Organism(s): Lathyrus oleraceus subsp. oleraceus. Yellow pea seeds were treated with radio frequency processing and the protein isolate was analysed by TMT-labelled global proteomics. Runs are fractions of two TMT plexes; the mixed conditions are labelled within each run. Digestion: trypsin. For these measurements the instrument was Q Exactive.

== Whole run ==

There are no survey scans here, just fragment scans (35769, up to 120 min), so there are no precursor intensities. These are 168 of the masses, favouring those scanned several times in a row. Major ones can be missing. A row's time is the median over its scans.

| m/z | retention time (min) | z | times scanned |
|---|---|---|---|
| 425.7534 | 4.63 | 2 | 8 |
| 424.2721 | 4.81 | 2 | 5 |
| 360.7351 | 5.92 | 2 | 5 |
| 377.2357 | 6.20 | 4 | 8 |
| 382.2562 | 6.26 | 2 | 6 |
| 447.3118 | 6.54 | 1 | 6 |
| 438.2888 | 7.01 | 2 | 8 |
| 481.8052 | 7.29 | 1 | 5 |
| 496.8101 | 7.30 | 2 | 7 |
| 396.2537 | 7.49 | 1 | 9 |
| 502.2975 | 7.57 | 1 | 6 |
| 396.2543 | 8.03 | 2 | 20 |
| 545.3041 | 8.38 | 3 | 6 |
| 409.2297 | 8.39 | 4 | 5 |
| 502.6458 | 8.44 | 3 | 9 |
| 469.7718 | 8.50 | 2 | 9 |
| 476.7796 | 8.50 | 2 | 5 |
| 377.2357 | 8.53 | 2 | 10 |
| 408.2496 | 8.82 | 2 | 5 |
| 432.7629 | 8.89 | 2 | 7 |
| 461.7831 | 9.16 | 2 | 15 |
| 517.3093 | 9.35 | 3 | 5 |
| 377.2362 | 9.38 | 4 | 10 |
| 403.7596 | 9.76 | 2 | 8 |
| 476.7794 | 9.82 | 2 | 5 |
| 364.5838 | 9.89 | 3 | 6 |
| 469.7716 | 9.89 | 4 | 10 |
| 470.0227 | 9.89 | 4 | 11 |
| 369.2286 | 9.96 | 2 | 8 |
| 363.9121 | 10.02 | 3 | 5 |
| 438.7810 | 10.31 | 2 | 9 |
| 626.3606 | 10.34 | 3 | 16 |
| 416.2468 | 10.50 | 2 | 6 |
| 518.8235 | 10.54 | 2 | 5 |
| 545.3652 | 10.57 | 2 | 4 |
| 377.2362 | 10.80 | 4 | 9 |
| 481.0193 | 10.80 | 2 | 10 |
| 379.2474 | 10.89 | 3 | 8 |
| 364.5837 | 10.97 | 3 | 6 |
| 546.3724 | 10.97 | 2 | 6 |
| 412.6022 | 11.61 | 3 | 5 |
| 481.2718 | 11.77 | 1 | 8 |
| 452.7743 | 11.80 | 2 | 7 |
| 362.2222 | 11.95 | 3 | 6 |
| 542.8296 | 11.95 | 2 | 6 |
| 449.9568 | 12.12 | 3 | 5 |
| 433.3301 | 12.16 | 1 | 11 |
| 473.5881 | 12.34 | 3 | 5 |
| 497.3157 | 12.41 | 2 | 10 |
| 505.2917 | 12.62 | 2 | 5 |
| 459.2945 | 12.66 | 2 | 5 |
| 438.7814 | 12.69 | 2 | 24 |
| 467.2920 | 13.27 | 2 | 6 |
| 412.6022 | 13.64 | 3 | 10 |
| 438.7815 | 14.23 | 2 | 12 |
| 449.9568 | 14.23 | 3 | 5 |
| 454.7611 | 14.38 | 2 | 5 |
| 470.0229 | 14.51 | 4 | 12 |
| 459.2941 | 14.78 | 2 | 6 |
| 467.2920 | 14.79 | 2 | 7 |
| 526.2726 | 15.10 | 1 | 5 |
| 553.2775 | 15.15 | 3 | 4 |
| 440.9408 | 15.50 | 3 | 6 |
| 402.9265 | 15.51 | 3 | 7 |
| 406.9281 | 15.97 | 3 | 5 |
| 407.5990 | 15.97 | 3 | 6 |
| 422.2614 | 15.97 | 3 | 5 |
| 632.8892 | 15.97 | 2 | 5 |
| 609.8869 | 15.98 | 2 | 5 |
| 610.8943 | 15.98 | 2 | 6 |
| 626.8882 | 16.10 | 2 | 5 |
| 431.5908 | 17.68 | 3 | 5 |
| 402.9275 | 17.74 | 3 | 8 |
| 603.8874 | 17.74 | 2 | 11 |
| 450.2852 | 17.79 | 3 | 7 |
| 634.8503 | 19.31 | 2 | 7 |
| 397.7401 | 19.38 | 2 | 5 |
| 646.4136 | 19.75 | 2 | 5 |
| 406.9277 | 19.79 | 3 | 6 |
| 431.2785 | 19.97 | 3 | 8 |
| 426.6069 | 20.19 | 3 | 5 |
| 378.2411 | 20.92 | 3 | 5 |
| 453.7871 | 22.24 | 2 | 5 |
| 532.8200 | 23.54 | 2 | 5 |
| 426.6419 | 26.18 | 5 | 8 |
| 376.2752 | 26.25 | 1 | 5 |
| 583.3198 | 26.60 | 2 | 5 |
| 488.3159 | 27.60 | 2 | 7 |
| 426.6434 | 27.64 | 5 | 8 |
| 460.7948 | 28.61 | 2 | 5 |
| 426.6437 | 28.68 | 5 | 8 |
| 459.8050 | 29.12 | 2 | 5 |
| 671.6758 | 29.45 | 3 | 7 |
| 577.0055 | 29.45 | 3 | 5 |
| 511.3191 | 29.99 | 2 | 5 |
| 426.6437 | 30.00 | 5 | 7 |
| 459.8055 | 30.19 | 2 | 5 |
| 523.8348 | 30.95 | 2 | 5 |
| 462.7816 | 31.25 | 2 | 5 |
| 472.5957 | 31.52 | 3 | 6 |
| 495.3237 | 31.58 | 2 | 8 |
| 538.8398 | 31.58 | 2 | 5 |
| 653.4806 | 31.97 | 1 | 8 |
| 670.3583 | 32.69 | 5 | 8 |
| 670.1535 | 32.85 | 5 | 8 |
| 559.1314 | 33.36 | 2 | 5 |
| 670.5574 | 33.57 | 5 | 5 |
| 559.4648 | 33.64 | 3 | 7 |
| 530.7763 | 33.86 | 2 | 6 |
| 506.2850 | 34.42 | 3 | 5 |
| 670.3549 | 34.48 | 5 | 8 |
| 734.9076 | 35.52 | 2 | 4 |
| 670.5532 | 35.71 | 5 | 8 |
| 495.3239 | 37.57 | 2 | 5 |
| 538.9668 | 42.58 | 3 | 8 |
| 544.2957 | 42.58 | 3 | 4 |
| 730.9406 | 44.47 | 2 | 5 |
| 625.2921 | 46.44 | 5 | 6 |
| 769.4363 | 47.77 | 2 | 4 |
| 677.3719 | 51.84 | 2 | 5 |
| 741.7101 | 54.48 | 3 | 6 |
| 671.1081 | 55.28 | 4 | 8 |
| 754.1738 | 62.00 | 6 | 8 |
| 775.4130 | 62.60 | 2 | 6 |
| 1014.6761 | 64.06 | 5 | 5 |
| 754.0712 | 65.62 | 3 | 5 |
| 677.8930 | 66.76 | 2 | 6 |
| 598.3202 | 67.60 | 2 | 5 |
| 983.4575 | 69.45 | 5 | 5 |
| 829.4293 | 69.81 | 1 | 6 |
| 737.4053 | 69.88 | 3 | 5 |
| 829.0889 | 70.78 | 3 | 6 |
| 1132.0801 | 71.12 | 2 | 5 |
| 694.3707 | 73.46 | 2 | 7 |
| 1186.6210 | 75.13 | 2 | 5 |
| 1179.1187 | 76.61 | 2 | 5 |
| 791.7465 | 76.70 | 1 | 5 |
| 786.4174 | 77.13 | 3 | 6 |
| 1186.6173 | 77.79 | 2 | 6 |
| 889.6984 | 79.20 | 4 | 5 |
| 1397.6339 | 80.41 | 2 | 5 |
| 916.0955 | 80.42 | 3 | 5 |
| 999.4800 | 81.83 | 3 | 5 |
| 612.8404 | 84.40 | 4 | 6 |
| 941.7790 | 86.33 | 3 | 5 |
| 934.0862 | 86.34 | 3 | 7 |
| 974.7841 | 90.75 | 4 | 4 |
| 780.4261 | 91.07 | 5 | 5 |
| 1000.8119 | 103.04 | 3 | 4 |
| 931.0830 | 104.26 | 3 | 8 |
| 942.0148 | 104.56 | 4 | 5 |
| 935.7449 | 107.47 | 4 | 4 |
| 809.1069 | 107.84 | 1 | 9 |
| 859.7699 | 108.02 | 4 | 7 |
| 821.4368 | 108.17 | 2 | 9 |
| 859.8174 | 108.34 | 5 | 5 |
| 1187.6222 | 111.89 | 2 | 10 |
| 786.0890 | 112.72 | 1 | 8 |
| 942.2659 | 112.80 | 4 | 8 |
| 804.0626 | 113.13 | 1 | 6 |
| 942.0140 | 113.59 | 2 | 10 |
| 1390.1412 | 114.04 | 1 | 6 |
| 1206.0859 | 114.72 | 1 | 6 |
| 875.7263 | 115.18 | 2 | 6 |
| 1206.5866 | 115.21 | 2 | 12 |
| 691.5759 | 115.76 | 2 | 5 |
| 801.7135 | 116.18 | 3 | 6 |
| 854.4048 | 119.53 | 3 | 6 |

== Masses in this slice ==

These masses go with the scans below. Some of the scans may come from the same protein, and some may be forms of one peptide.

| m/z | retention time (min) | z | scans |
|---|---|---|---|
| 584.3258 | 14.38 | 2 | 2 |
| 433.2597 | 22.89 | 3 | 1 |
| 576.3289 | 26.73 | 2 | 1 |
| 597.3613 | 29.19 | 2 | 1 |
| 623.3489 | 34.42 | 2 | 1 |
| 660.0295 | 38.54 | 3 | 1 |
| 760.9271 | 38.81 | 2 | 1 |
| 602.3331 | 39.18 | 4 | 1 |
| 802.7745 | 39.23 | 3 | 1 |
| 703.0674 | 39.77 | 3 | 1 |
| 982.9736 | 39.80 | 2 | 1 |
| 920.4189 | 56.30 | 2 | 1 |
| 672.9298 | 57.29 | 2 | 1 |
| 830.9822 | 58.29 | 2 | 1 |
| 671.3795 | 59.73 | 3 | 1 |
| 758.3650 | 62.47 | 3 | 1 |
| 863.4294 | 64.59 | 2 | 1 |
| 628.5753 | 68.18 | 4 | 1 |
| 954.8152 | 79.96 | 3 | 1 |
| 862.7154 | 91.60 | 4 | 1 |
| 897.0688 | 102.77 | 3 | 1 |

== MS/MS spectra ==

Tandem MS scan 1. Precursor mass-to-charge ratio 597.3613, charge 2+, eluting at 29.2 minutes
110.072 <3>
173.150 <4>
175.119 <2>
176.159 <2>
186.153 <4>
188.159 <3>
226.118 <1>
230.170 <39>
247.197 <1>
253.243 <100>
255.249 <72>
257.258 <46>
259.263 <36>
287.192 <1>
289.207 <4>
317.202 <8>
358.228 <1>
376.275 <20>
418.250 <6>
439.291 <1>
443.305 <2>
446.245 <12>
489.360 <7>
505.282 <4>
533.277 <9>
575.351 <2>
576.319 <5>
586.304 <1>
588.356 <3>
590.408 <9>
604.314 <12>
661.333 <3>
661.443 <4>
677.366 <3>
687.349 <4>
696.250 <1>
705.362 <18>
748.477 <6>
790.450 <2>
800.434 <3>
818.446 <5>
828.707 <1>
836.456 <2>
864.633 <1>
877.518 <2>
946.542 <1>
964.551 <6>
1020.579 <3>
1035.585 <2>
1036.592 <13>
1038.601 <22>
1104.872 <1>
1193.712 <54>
Call: [TMT6plex]-SESATIK[TMT6plex]
Posterior probability: 98%
Identified fragments: 376.275 is y1 | 489.360 is y2 | 590.408 is y3 | 661.443 is y4 | 748.477 is y5 | 877.518 is y6 | 317.202 is b1 | 446.245 is b2 | 533.277 is b3 | 604.314 is b4 | 705.362 is b5 | 818.446 is b6 | 586.304 is b4-H2O | 687.349 is b5-H2O | 800.434 is b6-H2O | 289.207 is a1 | 418.250 is a2 | 505.282 is a3 | 576.319 is a4 | 677.366 is a5 | 790.450 is a6 | 588.356 is precursor-H2O^2 | 1193.712 is precursor | 230.170 is cleaved tag

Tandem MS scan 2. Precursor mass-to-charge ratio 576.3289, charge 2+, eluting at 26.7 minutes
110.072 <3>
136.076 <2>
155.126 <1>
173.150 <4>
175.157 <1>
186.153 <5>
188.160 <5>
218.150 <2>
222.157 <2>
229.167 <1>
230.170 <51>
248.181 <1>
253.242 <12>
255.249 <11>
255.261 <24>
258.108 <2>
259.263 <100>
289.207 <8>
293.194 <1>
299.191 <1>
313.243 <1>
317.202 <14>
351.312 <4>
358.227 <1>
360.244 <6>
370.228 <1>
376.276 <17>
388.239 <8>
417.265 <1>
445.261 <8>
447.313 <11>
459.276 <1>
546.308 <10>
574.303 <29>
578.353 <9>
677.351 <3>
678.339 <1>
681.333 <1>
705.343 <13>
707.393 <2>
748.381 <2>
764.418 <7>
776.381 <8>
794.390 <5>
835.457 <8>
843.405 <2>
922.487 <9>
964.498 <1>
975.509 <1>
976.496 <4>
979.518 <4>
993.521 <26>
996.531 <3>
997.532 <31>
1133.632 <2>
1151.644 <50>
Call: [TMT6plex]-SAGEMAK[TMT6plex]
Posterior probability: 99%
Identified fragments: 376.276 is y1 | 447.313 is y2 | 578.353 is y3 | 707.393 is y4 | 764.418 is y5 | 835.457 is y6 | 317.202 is b1 | 388.239 is b2 | 445.261 is b3 | 574.303 is b4 | 705.343 is b5 | 776.381 is b6 | 370.228 is b2-H2O | 289.207 is a1 | 360.244 is a2 | 417.265 is a3 | 546.308 is a4 | 677.351 is a5 | 748.381 is a6 | 1151.644 is precursor | 258.108 is AGE internal | 230.170 is cleaved tag

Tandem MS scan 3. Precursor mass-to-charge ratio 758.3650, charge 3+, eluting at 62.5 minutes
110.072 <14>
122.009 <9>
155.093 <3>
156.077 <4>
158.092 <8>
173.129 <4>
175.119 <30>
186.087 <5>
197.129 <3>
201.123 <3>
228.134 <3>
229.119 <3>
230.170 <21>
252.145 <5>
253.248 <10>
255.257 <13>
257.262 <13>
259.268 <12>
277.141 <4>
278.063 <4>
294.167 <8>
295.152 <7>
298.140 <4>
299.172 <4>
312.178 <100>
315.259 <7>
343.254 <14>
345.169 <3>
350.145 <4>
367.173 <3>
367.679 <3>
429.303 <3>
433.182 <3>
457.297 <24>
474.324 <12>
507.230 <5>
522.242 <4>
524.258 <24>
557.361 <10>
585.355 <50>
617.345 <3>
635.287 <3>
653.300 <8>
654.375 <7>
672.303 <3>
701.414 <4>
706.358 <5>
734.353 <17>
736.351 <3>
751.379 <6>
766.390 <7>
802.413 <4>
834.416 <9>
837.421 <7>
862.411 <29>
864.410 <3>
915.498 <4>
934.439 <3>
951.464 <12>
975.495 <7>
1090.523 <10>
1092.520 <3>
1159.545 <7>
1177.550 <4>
Call: not identified

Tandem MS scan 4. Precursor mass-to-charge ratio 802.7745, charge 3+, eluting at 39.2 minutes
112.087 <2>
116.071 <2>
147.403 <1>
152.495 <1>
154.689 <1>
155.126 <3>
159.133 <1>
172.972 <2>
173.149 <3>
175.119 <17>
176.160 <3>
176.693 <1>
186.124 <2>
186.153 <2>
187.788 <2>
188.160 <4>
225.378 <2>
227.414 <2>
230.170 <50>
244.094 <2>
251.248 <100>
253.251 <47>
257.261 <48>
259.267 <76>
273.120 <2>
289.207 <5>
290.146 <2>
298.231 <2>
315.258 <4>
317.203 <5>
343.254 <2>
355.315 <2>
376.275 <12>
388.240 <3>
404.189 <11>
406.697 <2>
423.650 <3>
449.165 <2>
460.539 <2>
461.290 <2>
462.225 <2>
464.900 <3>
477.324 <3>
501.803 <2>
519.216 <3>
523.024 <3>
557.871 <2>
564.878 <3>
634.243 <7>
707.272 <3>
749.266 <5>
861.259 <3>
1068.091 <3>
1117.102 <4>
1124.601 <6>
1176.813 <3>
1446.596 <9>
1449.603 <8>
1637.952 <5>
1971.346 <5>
Call: [TMT6plex]-IK[TMT6plex]ETVVGK[TMT6plex]DDDDNDR
Posterior probability: 90%
Identified fragments: 175.119 is y1 | 290.146 is y2 | 404.189 is y3 | 519.216 is y4 | 634.243 is y5 | 749.266 is y6 | 343.254 is b1 | 564.878 is b6^2 | 273.120 is y2-NH3 | 423.650 is y7-H2O^2 | 315.258 is a1 | 112.087 is immonium R-NH3 | 230.170 is cleaved tag

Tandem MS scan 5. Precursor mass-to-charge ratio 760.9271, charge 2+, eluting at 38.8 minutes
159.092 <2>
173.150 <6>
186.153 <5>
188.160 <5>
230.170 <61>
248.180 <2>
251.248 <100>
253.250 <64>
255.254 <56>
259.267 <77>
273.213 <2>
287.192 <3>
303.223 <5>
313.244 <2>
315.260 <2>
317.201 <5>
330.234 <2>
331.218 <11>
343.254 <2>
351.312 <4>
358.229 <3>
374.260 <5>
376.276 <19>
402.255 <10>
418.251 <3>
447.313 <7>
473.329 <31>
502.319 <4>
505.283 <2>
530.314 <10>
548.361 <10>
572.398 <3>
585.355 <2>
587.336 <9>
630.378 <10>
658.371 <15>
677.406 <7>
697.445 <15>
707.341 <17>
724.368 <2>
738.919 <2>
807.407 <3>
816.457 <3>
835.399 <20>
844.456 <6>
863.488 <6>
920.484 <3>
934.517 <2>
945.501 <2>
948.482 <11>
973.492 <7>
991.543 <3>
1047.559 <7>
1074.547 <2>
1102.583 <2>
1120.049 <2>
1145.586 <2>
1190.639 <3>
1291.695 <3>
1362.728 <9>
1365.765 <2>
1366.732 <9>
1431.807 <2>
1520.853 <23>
Call: [TMT6plex]-TAQGAWETAK[TMT6plex]
Posterior probability: 99%
Identified fragments: 376.276 is y1 | 447.313 is y2 | 548.361 is y3 | 677.406 is y4 | 863.488 is y5 | 934.517 is y6 | 991.543 is y7 | 1190.639 is y9 | 331.218 is b1 | 402.255 is b2 | 530.314 is b3 | 587.336 is b4 | 658.371 is b5 | 844.456 is b6 | 973.492 is b7 | 1074.547 is b8 | 1145.586 is b9 | 1102.583 is y8-NH3 | 303.223 is a1 | 374.260 is a2 | 502.319 is a3 | 630.378 is a5 | 816.457 is a6 | 945.501 is a7 | 1520.853 is precursor | 159.092 is immonium W | 230.170 is cleaved tag

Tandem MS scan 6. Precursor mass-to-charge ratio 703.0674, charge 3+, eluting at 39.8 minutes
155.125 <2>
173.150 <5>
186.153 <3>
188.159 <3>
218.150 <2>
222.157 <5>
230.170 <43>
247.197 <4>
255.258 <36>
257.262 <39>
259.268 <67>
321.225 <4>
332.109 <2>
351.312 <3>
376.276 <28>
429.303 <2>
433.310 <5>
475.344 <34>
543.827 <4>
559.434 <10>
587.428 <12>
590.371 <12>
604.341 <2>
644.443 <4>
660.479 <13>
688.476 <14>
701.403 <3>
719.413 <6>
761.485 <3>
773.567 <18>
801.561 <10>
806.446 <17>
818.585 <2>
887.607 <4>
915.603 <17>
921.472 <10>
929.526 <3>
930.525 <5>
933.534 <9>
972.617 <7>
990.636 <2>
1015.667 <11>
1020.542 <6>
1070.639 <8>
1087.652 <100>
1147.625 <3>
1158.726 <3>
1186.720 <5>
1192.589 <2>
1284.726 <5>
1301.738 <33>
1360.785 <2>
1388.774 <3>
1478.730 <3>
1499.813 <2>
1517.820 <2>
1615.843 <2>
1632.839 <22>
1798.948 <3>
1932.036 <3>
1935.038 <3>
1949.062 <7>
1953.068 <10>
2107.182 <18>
Call: [TMT6plex]-K[TMT6plex]TLNGDVDSEDVK[TMT6plex]
Posterior probability: 99%
Identified fragments: 376.276 is y1 | 475.344 is y2 | 590.371 is y3 | 719.413 is y4 | 806.446 is y5 | 921.472 is y6 | 1020.542 is y7 | 1192.589 is y9 | 587.428 is b1 | 688.476 is b2 | 801.561 is b3 | 915.603 is b4 | 972.617 is b5 | 1087.652 is b6 | 1186.720 is b7 | 1301.738 is b8 | 1388.774 is b9 | 1517.820 is b10 | 1632.839 is b11 | 701.403 is y4-H2O | 1284.726 is b8-NH3 | 1499.813 is b10-H2O | 559.434 is a1 | 660.479 is a2 | 773.567 is a3 | 887.607 is a4 | 1158.726 is a7 | 1360.785 is a9 | 2107.182 is precursor | 332.109 is DSE internal | 230.170 is cleaved tag

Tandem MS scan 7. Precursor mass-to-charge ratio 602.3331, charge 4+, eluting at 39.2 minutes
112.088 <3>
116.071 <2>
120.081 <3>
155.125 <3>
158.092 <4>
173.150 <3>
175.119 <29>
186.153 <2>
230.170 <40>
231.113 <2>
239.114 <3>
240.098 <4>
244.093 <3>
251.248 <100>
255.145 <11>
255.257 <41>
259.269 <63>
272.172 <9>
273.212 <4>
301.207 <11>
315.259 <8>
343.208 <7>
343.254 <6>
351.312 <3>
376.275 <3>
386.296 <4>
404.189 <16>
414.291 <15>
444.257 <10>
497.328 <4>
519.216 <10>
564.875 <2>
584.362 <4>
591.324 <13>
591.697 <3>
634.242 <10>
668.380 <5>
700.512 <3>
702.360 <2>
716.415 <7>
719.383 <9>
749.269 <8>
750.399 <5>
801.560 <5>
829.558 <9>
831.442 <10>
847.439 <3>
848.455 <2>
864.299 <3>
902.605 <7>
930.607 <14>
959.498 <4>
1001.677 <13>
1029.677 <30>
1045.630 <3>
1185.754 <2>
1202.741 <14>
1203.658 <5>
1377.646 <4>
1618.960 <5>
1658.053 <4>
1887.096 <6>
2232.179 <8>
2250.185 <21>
Same neutral mass as scan 4, in a different charge state and at about the same time. Shared peaks include that scan's b1, b6^2, y1, y3, y4, y5 and y6.
Call: [TMT6plex]-IK[TMT6plex]ETVVGK[TMT6plex]DDDDNDR
Posterior probability: 99%
Identified fragments: 175.119 is y1 | 404.189 is y3 | 519.216 is y4 | 634.242 is y5 | 749.269 is y6 | 864.299 is y7 | 1377.646 is y10 | 343.254 is b1 | 700.512 is b2 | 829.558 is b3 | 930.607 is b4 | 1029.677 is b5 | 564.875 is b6^2 | 1185.754 is b7 | 1658.053 is b9 | 591.697 is b10^3 | 668.380 is b12^3 | 2232.179 is b14 | 158.092 is y1-NH3 | 315.259 is a1 | 801.560 is a3 | 902.605 is a4 | 1001.677 is a5 | 1203.658 is precursor^2 | 112.088 is immonium R-NH3 | 230.170 is cleaved tag
Probably co-isolated: [TMT6plex]-AITSNDQQQFTAPR (3+), giving 272.172 is y2 | 343.208 is y3 | 414.291 is b2 | 444.257 is y4 | 591.324 is y5 | 716.415 is b5 | 719.383 is y6 | 831.442 is b6 | 847.439 is y7 | 959.498 is b7

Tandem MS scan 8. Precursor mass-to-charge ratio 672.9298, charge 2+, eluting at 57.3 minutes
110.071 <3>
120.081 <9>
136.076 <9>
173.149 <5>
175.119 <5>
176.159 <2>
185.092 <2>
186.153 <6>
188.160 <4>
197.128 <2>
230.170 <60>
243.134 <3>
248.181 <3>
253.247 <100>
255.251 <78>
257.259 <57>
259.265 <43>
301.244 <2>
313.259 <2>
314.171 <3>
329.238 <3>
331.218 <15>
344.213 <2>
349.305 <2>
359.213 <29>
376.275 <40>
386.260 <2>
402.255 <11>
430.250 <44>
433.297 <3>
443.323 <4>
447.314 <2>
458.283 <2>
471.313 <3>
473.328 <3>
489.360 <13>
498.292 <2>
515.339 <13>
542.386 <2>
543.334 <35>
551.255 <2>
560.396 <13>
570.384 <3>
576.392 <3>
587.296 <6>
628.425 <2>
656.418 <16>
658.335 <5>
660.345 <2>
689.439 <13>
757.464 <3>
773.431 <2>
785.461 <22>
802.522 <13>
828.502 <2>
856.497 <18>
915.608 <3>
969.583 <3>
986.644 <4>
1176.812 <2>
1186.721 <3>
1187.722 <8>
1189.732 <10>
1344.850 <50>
Call: [TMT6plex]-EAIIEAIK[TMT6plex]
Posterior probability: 99%
Identified fragments: 376.275 is y1 | 489.360 is y2 | 560.396 is y3 | 689.439 is y4 | 802.522 is y5 | 915.608 is y6 | 986.644 is y7 | 359.213 is b1 | 430.250 is b2 | 543.334 is b3 | 656.418 is b4 | 785.461 is b5 | 856.497 is b6 | 969.583 is b7 | 542.386 is y3-H2O | 331.218 is a1 | 402.255 is a2 | 515.339 is a3 | 628.425 is a4 | 757.464 is a5 | 828.502 is a6 | 1344.850 is precursor | 314.171 is IEA internal | 230.170 is cleaved tag

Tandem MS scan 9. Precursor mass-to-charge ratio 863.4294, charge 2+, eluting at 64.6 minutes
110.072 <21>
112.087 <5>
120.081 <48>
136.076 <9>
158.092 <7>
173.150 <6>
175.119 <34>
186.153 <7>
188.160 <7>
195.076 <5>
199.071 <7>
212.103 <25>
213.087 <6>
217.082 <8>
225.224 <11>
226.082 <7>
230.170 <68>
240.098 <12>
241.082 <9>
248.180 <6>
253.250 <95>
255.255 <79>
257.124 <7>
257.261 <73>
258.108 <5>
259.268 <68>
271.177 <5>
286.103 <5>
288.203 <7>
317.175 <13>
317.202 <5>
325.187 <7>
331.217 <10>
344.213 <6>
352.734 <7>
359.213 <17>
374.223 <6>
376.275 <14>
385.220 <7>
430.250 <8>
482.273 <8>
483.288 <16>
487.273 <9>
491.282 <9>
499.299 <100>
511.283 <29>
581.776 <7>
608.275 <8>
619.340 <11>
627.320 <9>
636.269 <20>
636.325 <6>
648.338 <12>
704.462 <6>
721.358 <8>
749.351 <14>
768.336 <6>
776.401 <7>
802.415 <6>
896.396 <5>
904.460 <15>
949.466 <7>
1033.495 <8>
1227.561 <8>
Call: [+229.1629]-EAGC[+45.9877]LLSYDPNLR
Posterior probability: 90%
Identified fragments: 175.119 is y1 | 288.203 is y2 | 499.299 is y4 | 359.213 is b1 | 430.250 is b2 | 487.273 is b3 | 636.269 is b4 | 749.351 is b5 | 949.466 is b7 | 1227.561 is b9 | 158.092 is y1-NH3 | 271.177 is y2-NH3 | 385.220 is y3-NH3 | 482.273 is y4-NH3 | 331.217 is a1 | 608.275 is a4 | 721.358 is a5 | 325.187 is PNL internal | 112.087 is immonium R-NH3 | 136.076 is immonium Y | 230.170 is cleaved tag

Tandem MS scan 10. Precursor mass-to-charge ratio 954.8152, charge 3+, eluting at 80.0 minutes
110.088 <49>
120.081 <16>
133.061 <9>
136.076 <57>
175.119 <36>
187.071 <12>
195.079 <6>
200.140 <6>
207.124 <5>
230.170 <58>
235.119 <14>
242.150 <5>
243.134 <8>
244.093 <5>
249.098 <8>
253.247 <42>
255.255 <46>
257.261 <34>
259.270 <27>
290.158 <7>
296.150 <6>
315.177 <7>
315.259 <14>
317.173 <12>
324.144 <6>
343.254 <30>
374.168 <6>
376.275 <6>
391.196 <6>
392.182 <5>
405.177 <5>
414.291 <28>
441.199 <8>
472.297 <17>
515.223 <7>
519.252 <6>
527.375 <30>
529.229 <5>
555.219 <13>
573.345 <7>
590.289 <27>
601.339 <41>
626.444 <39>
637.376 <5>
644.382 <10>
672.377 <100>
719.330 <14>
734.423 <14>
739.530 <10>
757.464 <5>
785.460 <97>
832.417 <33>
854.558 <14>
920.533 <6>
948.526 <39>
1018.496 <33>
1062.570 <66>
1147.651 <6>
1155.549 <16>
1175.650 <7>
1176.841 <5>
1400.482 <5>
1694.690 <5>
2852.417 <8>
Call: [TMT6plex]-LEEALYNIQFEQHWLEAQTDR
Posterior probability: 99%
Identified fragments: 175.119 is y1 | 391.196 is y3 | 519.252 is y4 | 590.289 is y5 | 719.330 is y6 | 832.417 is y7 | 1018.496 is y8 | 1155.549 is y9 | 343.254 is b1 | 472.297 is b2 | 601.339 is b3 | 672.377 is b4 | 785.460 is b5 | 948.526 is b6 | 1062.570 is b7 | 1175.650 is b8 | 374.168 is y3-NH3 | 315.259 is a1 | 573.345 is a3 | 644.382 is a4 | 757.464 is a5 | 920.533 is a6 | 1147.651 is a8 | 242.150 is IQ internal | 243.134 is LE internal | 296.150 is HW-CO internal | 324.144 is HW internal | 405.177 is QFE internal | 120.081 is immonium F | 136.076 is immonium Y | 230.170 is cleaved tag

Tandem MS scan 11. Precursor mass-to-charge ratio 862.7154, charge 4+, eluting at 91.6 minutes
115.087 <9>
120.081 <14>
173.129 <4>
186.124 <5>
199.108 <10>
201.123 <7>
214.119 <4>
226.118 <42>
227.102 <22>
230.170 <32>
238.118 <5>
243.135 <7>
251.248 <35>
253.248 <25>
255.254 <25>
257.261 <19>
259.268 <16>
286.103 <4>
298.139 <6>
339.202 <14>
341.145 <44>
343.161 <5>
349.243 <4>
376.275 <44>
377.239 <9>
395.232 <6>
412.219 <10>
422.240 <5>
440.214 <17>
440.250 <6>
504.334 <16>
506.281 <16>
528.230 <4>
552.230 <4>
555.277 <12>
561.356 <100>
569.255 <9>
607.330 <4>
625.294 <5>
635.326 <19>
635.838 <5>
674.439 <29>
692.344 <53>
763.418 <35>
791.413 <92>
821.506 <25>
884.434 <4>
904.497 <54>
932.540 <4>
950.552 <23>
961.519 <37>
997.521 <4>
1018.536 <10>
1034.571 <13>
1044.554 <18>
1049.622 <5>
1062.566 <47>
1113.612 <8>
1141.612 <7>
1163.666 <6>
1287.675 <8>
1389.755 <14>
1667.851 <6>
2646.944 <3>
Call: [TMT6plex]-FEEGVIGTPQLTDSLEIPENVEFLGQK[TMT6plex]
Posterior probability: 99%
Identified fragments: 376.275 is y1 | 504.334 is y2 | 561.356 is y3 | 674.439 is y4 | 821.506 is y5 | 950.552 is y6 | 1049.622 is y7 | 1163.666 is y8 | 1389.755 is y10 | 377.239 is b1 | 506.281 is b2 | 635.326 is b3 | 692.344 is b4 | 791.413 is b5 | 904.497 is b6 | 961.519 is b7 | 1062.566 is b8 | 1287.675 is b10 | 932.540 is y6-H2O | 1044.554 is b8-H2O | 1141.612 is b9-H2O | 349.243 is a1 | 607.330 is a3 | 763.418 is a5 | 1034.571 is a8 | 173.129 is SL-CO internal | 186.124 is NV-CO internal | 199.108 is TP internal | 201.123 is SL internal | 214.119 is NV internal | 226.118 is PQ internal | 227.102 is PE internal | 243.135 is LE internal | 339.202 is PQL internal | 341.145 is PEN internal | 343.161 is ENV internal | 440.214 is PENV internal | 440.250 is TPQL internal | 555.277 is PQLTD internal | 569.255 is PENVE internal | 120.081 is immonium F | 230.170 is cleaved tag

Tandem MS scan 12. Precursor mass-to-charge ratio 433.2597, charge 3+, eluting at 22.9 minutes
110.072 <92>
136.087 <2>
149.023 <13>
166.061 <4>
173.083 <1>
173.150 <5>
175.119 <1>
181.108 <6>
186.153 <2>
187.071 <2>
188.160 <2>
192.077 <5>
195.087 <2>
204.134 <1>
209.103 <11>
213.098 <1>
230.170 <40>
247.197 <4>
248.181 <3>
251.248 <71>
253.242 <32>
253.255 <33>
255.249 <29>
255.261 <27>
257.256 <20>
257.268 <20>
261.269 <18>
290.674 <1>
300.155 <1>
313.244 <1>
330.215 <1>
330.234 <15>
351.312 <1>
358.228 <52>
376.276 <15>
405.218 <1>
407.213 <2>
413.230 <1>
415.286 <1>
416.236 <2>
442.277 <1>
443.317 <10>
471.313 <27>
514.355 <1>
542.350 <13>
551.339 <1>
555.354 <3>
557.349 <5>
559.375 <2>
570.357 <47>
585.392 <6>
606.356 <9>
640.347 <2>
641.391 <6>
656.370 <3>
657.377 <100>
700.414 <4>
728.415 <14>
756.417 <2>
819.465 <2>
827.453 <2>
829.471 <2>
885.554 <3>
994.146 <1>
Call: [TMT6plex]-QIADAHGK[TMT6plex]
Posterior probability: 98%
Identified fragments: 376.276 is y1 | 570.357 is y3 | 641.391 is y4 | 756.417 is y5 | 827.453 is y6 | 358.228 is b1 | 471.313 is b2 | 542.350 is b3 | 657.377 is b4 | 728.415 is b5 | 415.286 is y2-H2O | 640.347 is b4-NH3 | 330.234 is a1 | 443.317 is a2 | 514.355 is a3 | 700.414 is a5 | 181.108 is AH-CO internal | 187.071 is AD internal | 195.087 is HG internal | 209.103 is AH internal | 300.155 is IAD internal | 110.072 is immonium H | 230.170 is cleaved tag

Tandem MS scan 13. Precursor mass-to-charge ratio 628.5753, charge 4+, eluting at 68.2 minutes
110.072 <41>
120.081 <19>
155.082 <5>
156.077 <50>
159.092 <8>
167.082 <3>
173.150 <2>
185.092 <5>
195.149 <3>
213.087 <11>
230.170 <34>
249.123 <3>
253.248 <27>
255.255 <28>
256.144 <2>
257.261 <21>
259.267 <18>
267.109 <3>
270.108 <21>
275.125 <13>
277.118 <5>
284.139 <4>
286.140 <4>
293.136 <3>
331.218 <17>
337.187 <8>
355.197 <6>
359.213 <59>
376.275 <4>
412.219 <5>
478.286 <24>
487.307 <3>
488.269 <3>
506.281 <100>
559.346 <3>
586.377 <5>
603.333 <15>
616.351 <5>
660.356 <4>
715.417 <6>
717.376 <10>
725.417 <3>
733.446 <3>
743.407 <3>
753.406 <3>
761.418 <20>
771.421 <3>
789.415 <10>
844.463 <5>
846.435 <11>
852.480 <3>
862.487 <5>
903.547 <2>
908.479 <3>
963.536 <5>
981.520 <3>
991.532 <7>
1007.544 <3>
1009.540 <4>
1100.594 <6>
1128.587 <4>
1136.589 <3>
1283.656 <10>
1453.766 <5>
Call: [TMT6plex]-EFPWGPDGLFEVK[TMT6plex]EEHH
Posterior probability: 99%
Identified fragments: 156.077 is y1 | 293.136 is y2 | 908.479 is y5 | 1007.544 is y6 | 1136.589 is y7 | 1283.656 is y8 | 1453.766 is y10 | 359.213 is b1 | 506.281 is b2 | 603.333 is b3 | 789.415 is b4 | 846.435 is b5 | 275.125 is y2-H2O | 267.109 is y4-H2O^2 | 488.269 is b2-H2O | 331.218 is a1 | 478.286 is a2 | 761.418 is a4 | 155.082 is GP internal | 185.092 is PD-CO internal | 213.087 is PD internal | 249.123 is FE-CO internal | 256.144 is PW-CO internal | 270.108 is GPD internal | 277.118 is FE internal | 284.139 is PW internal | 286.140 is DGL internal | 487.307 is K[TMT6plex]E internal | 586.377 is EVK[TMT6plex] internal | 616.351 is K[TMT6plex]EE internal | 715.417 is EVK[TMT6plex]E internal | 733.446 is FEVK[TMT6plex] internal | 753.406 is K[TMT6plex]EEH internal | 110.072 is immonium H | 120.081 is immonium F | 159.092 is immonium W | 230.170 is cleaved tag

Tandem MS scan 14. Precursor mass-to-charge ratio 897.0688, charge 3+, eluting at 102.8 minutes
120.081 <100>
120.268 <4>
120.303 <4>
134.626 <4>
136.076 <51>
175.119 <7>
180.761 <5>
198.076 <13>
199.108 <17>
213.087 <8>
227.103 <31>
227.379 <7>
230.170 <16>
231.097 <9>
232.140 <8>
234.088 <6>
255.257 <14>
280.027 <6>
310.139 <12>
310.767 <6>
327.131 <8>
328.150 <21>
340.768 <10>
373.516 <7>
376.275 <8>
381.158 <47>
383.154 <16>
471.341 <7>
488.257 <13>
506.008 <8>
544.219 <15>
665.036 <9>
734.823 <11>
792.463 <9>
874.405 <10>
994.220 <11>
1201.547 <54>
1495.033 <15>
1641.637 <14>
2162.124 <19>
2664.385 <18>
Call: unknown

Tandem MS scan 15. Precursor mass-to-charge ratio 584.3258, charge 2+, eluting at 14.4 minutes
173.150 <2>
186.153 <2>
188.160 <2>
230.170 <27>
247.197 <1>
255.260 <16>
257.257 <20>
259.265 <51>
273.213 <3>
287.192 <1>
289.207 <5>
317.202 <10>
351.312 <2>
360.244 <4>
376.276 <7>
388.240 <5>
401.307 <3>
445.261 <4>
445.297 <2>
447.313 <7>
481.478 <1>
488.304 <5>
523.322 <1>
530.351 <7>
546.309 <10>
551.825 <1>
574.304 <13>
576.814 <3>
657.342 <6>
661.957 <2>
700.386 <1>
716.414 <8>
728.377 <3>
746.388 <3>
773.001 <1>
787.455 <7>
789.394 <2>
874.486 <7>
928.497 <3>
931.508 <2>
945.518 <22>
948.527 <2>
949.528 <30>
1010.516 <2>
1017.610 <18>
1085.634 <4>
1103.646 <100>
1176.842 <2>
Compared with scan 2, this peptide measures about 15.99 Da heavier. Recurring here: that scan's b1, b2, b3, b4, y1 and y2.
Call: [TMT6plex]-SAGEM[Oxidation]AK[TMT6plex]
Posterior probability: 90%
Identified fragments: 376.276 is y1 | 447.313 is y2 | 317.202 is b1 | 388.240 is b2 | 445.261 is b3 | 574.304 is b4 | 530.351 is y3-CH4SO | 716.414 is y5-CH4SO | 787.455 is y6-CH4SO | 657.342 is b5-CH4SO | 728.377 is b6-CH4SO | 289.207 is a1 | 360.244 is a2 | 546.309 is a4 | 230.170 is cleaved tag

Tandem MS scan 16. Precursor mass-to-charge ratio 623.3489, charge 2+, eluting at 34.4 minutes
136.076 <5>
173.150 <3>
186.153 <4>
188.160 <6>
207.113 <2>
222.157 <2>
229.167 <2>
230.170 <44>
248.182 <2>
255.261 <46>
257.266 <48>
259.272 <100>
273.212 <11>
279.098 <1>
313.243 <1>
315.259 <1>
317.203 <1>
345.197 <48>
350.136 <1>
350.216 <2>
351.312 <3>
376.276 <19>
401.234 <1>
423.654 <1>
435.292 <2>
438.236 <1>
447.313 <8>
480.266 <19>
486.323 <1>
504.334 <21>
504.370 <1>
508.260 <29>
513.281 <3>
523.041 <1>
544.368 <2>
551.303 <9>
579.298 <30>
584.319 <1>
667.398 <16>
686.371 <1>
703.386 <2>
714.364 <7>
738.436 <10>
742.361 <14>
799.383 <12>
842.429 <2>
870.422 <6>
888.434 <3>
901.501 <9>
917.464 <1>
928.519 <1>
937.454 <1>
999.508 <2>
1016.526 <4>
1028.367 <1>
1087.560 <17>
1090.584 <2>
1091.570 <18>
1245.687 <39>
Call: [TMT6plex]-DYAYGAK[TMT6plex]
Posterior probability: 99%
Identified fragments: 376.276 is y1 | 447.313 is y2 | 504.334 is y3 | 667.398 is y4 | 738.436 is y5 | 901.501 is y6 | 345.197 is b1 | 508.260 is b2 | 579.298 is b3 | 742.361 is b4 | 799.383 is b5 | 870.422 is b6 | 486.323 is y3-H2O | 317.203 is a1 | 480.266 is a2 | 551.303 is a3 | 714.364 is a4 | 842.429 is a6 | 1245.687 is precursor | 136.076 is immonium Y | 230.170 is cleaved tag

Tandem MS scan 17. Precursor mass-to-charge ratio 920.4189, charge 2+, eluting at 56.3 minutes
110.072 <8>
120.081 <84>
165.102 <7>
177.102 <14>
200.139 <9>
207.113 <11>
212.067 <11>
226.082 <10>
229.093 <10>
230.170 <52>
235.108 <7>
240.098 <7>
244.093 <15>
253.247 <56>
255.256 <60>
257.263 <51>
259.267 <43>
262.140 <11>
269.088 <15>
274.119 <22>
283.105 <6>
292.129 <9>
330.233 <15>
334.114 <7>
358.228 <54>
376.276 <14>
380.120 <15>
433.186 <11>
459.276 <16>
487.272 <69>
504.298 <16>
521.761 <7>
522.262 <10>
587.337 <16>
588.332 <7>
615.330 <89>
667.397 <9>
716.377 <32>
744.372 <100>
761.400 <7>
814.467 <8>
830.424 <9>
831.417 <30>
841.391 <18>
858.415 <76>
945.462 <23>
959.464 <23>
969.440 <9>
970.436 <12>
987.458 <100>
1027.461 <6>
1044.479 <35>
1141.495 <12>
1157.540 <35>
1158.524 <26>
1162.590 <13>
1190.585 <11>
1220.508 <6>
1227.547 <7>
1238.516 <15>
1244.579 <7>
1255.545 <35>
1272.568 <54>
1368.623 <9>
Call: [+229.1629]-GAVLC[+45.9877]C[+45.9877]NC[+45.9877]EGFK[+229.1629]
Posterior probability: 85%
Lower-ranked matches: something unlisted 15%
Identified fragments: 376.276 is y1 | 858.415 is y5 | 358.228 is b2 | 841.391 is y5-NH3 | 330.233 is a2 | 120.081 is immonium F | 230.170 is cleaved tag

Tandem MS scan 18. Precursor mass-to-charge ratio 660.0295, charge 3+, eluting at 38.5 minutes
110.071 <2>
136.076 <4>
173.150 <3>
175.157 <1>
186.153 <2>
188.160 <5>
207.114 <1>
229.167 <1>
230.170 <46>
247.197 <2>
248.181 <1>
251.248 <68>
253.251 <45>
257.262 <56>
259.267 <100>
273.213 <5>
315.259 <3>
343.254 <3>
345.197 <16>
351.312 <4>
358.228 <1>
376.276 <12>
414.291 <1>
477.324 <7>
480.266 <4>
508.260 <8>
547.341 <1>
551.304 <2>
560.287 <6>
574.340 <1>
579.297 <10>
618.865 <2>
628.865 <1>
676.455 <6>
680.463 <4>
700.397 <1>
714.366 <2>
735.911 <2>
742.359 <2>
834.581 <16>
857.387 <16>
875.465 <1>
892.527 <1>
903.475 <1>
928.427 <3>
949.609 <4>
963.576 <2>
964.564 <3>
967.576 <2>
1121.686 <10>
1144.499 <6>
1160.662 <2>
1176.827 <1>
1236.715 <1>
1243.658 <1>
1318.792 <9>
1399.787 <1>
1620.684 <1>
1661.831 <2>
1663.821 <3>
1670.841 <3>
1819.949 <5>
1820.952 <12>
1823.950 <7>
Call: [TMT6plex]-DYAYDATDK[TMT6plex]TK[TMT6plex]
Posterior probability: 99%
Identified fragments: 376.276 is y1 | 477.324 is y2 | 834.581 is y3 | 949.609 is y4 | 1121.686 is y6 | 1236.715 is y7 | 618.865 is y7^2 | 1399.787 is y8 | 700.397 is y8^2 | 735.911 is y9^2 | 345.197 is b1 | 508.260 is b2 | 579.297 is b3 | 742.359 is b4 | 857.387 is b5 | 928.427 is b6 | 1144.499 is b8 | 480.266 is a2 | 551.304 is a3 | 714.366 is a4 | 574.340 is TDK[TMT6plex] internal | 136.076 is immonium Y | 230.170 is cleaved tag

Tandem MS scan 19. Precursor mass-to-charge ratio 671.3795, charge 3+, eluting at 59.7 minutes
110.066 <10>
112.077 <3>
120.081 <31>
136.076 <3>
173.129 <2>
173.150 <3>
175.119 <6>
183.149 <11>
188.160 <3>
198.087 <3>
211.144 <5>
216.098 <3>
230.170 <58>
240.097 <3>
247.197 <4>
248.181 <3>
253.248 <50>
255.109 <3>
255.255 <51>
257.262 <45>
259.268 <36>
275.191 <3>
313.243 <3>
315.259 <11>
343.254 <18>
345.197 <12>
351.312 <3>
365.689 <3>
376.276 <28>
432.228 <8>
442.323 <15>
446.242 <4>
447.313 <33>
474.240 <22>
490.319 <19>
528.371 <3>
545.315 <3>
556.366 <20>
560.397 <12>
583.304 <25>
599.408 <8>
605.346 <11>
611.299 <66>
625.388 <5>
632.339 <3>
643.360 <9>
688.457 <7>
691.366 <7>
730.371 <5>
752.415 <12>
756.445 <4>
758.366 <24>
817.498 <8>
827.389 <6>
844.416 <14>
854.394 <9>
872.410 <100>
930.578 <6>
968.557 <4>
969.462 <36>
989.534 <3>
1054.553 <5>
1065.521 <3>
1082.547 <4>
Call: [TMT6plex]-DEHFNPLLEQIAK[TMT6plex]
Posterior probability: 99%
Identified fragments: 376.276 is y1 | 447.313 is y2 | 560.397 is y3 | 688.457 is y4 | 817.498 is y5 | 930.578 is y6 | 345.197 is b1 | 474.240 is b2 | 611.299 is b3 | 758.366 is b4 | 872.410 is b5 | 969.462 is b6 | 1082.547 is b7 | 854.394 is b5-H2O | 1065.521 is b7-NH3 | 446.242 is a2 | 583.304 is a3 | 730.371 is a4 | 844.416 is a5 | 1054.553 is a7 | 183.149 is PL-CO internal | 211.144 is PL internal | 120.081 is immonium F | 230.170 is cleaved tag

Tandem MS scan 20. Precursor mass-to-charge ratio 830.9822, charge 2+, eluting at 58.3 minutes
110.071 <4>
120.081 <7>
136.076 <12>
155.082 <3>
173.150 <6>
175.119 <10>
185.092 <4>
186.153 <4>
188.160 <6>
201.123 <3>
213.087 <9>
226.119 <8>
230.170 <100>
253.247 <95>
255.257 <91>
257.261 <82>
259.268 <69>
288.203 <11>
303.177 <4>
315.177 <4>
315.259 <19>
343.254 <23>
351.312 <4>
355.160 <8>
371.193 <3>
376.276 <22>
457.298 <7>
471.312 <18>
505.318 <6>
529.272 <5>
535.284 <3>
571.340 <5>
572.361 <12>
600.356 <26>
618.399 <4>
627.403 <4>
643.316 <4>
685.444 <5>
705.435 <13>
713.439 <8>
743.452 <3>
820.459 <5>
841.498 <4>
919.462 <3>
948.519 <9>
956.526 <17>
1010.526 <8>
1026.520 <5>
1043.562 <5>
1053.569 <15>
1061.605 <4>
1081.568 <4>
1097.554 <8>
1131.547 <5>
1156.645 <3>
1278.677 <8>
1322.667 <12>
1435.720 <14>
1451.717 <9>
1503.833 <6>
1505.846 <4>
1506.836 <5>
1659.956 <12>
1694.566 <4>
Call: [TMT6plex]-LQEIQDSLEK[TMT6plex]
Posterior probability: 99%
Identified fragments: 376.276 is y1 | 505.318 is y2 | 618.399 is y3 | 705.435 is y4 | 820.459 is y5 | 948.519 is y6 | 1061.605 is y7 | 343.254 is b1 | 471.312 is b2 | 600.356 is b3 | 713.439 is b4 | 841.498 is b5 | 956.526 is b6 | 1043.562 is b7 | 1156.645 is b8 | 315.259 is a1 | 572.361 is a3 | 685.444 is a4 | 371.193 is QEI internal | 230.170 is cleaved tag

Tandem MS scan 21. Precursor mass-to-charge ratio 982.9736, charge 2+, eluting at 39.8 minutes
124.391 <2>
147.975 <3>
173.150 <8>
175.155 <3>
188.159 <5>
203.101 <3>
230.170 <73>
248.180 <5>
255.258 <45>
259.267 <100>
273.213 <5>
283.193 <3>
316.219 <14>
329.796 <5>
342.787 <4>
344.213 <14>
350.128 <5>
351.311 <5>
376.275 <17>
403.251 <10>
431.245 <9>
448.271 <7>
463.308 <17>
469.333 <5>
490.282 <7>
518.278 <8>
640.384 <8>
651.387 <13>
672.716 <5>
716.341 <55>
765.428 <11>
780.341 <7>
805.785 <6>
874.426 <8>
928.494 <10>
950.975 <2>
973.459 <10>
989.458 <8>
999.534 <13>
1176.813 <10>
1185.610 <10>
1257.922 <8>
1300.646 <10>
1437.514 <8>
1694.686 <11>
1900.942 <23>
Call: [TMT6plex]-NSSM[Oxidation]DWAYNSTSK[TMT6plex]
Posterior probability: 99%
Identified fragments: 376.275 is y1 | 463.308 is y2 | 651.387 is y4 | 765.428 is y5 | 928.494 is y6 | 999.534 is y7 | 1185.610 is y8 | 1300.646 is y9 | 344.213 is b1 | 431.245 is b2 | 518.278 is b3 | 780.341 is b5 | 716.341 is b5-CH4SO | 973.459 is b7-CH4SO | 316.219 is a1 | 403.251 is a2 | 490.282 is a3 | 950.975 is precursor-CH4SO^2 | 230.170 is cleaved tag

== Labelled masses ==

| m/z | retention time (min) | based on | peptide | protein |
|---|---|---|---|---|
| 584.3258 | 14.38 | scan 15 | [TMT6plex]-SAGEM[Oxidation]AK[TMT6plex] | Uncharacterized protein (A0A9D5BQR4) |
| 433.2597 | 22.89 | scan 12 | [TMT6plex]-QIADAHGK[TMT6plex] | NADP-dependent oxidoreductase domain-containing protein (A0A9D4Y8Q0) |
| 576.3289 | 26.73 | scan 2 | [TMT6plex]-SAGEMAK[TMT6plex] | Uncharacterized protein (A0A9D5BQR4) |
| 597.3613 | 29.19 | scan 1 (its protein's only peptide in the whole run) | [TMT6plex]-SESATIK[TMT6plex] | Zinc finger ZPR1-type domain-containing protein (A0A9D4W1S6) (rests on one peptide) |
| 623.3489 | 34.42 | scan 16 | [TMT6plex]-DYAYGAK[TMT6plex] | Uncharacterized protein (A0A9D5BQR4) |
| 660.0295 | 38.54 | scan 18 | [TMT6plex]-DYAYDATDK[TMT6plex]TK[TMT6plex] | Uncharacterized protein (A0A9D5BQR4) |
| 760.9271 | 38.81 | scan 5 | [TMT6plex]-TAQGAWETAK[TMT6plex] | Uncharacterized protein (A0A9D5BQR4) |
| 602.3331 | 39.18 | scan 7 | [TMT6plex]-IK[TMT6plex]ETVVGK[TMT6plex]DDDDNDR | Uncharacterized protein (A0A9D5BQR4) |
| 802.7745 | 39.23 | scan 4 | [TMT6plex]-IK[TMT6plex]ETVVGK[TMT6plex]DDDDNDR | Uncharacterized protein (A0A9D5BQR4) |
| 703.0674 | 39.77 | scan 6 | [TMT6plex]-K[TMT6plex]TLNGDVDSEDVK[TMT6plex] | Uncharacterized protein (A0A9D5BQR4) |
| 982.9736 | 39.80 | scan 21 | [TMT6plex]-NSSM[Oxidation]DWAYNSTSK[TMT6plex] | Uncharacterized protein (A0A9D5BQR4) |
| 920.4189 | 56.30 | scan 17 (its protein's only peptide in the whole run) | [+229.1629]-GAVLC[+45.9877]C[+45.9877]NC[+45.9877]EGFK[+229.1629] | Protein FAR1-RELATED SEQUENCE (A0A9D5GZX0) (rests on one peptide) |
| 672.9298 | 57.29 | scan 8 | [TMT6plex]-EAIIEAIK[TMT6plex] | NADP-dependent oxidoreductase domain-containing protein (A0A9D4Y8Q0) |
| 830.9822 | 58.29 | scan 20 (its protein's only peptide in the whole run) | [TMT6plex]-LQEIQDSLEK[TMT6plex] | NAP1- protein 2 (A0A9D4XAW5) (rests on one peptide) |
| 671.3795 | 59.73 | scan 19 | [TMT6plex]-DEHFNPLLEQIAK[TMT6plex] | GOLD domain-containing protein (A0A9D4Y8P1) |
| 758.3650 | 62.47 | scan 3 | unknown | - |
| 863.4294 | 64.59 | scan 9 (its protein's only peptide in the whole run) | [+229.1629]-EAGC[+45.9877]LLSYDPNLR | fructokinase (A0A9D4X4P7) (rests on one peptide) |
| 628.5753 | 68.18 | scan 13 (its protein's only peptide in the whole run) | [TMT6plex]-EFPWGPDGLFEVK[TMT6plex]EEHH | Cytochrome c oxidase subunit 6A (A0A9D5AMQ1) (rests on one peptide) |
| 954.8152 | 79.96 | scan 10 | [TMT6plex]-LEEALYNIQFEQHWLEAQTDR | GOLD domain-containing protein (A0A9D4Y8P1) |
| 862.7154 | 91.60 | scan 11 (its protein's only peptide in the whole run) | [TMT6plex]-FEEGVIGTPQLTDSLEIPENVEFLGQK[TMT6plex] | Plastid lipid-associated protein/fibrillin conserved domain-containing protein (A0A9D5BNP7) (rests on one peptide) |
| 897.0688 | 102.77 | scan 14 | unknown | - |

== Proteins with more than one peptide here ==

- Scans 2, 4, 5, 6, 7, 15, 16, 18 and 21: 7 peptides of Uncharacterized protein (KIW84_015425, A0A9D5BQR4). These scans cover residues 57-69, 83-95, 205-211, 227-237, 282-288, 290-299 and 305-319 of its 363 residues.
- Scans 8 and 12: 2 peptides of NADP-dependent oxidoreductase domain-containing protein (KIW84_020077, A0A9D4Y8Q0). These scans cover residues 39-46 and 236-243 of its 314 residues.
- Scans 10 and 19: 2 peptides of GOLD domain-containing protein (KIW84_020064, A0A9D4Y8P1). These scans cover residues 129-162 of its 209 residues.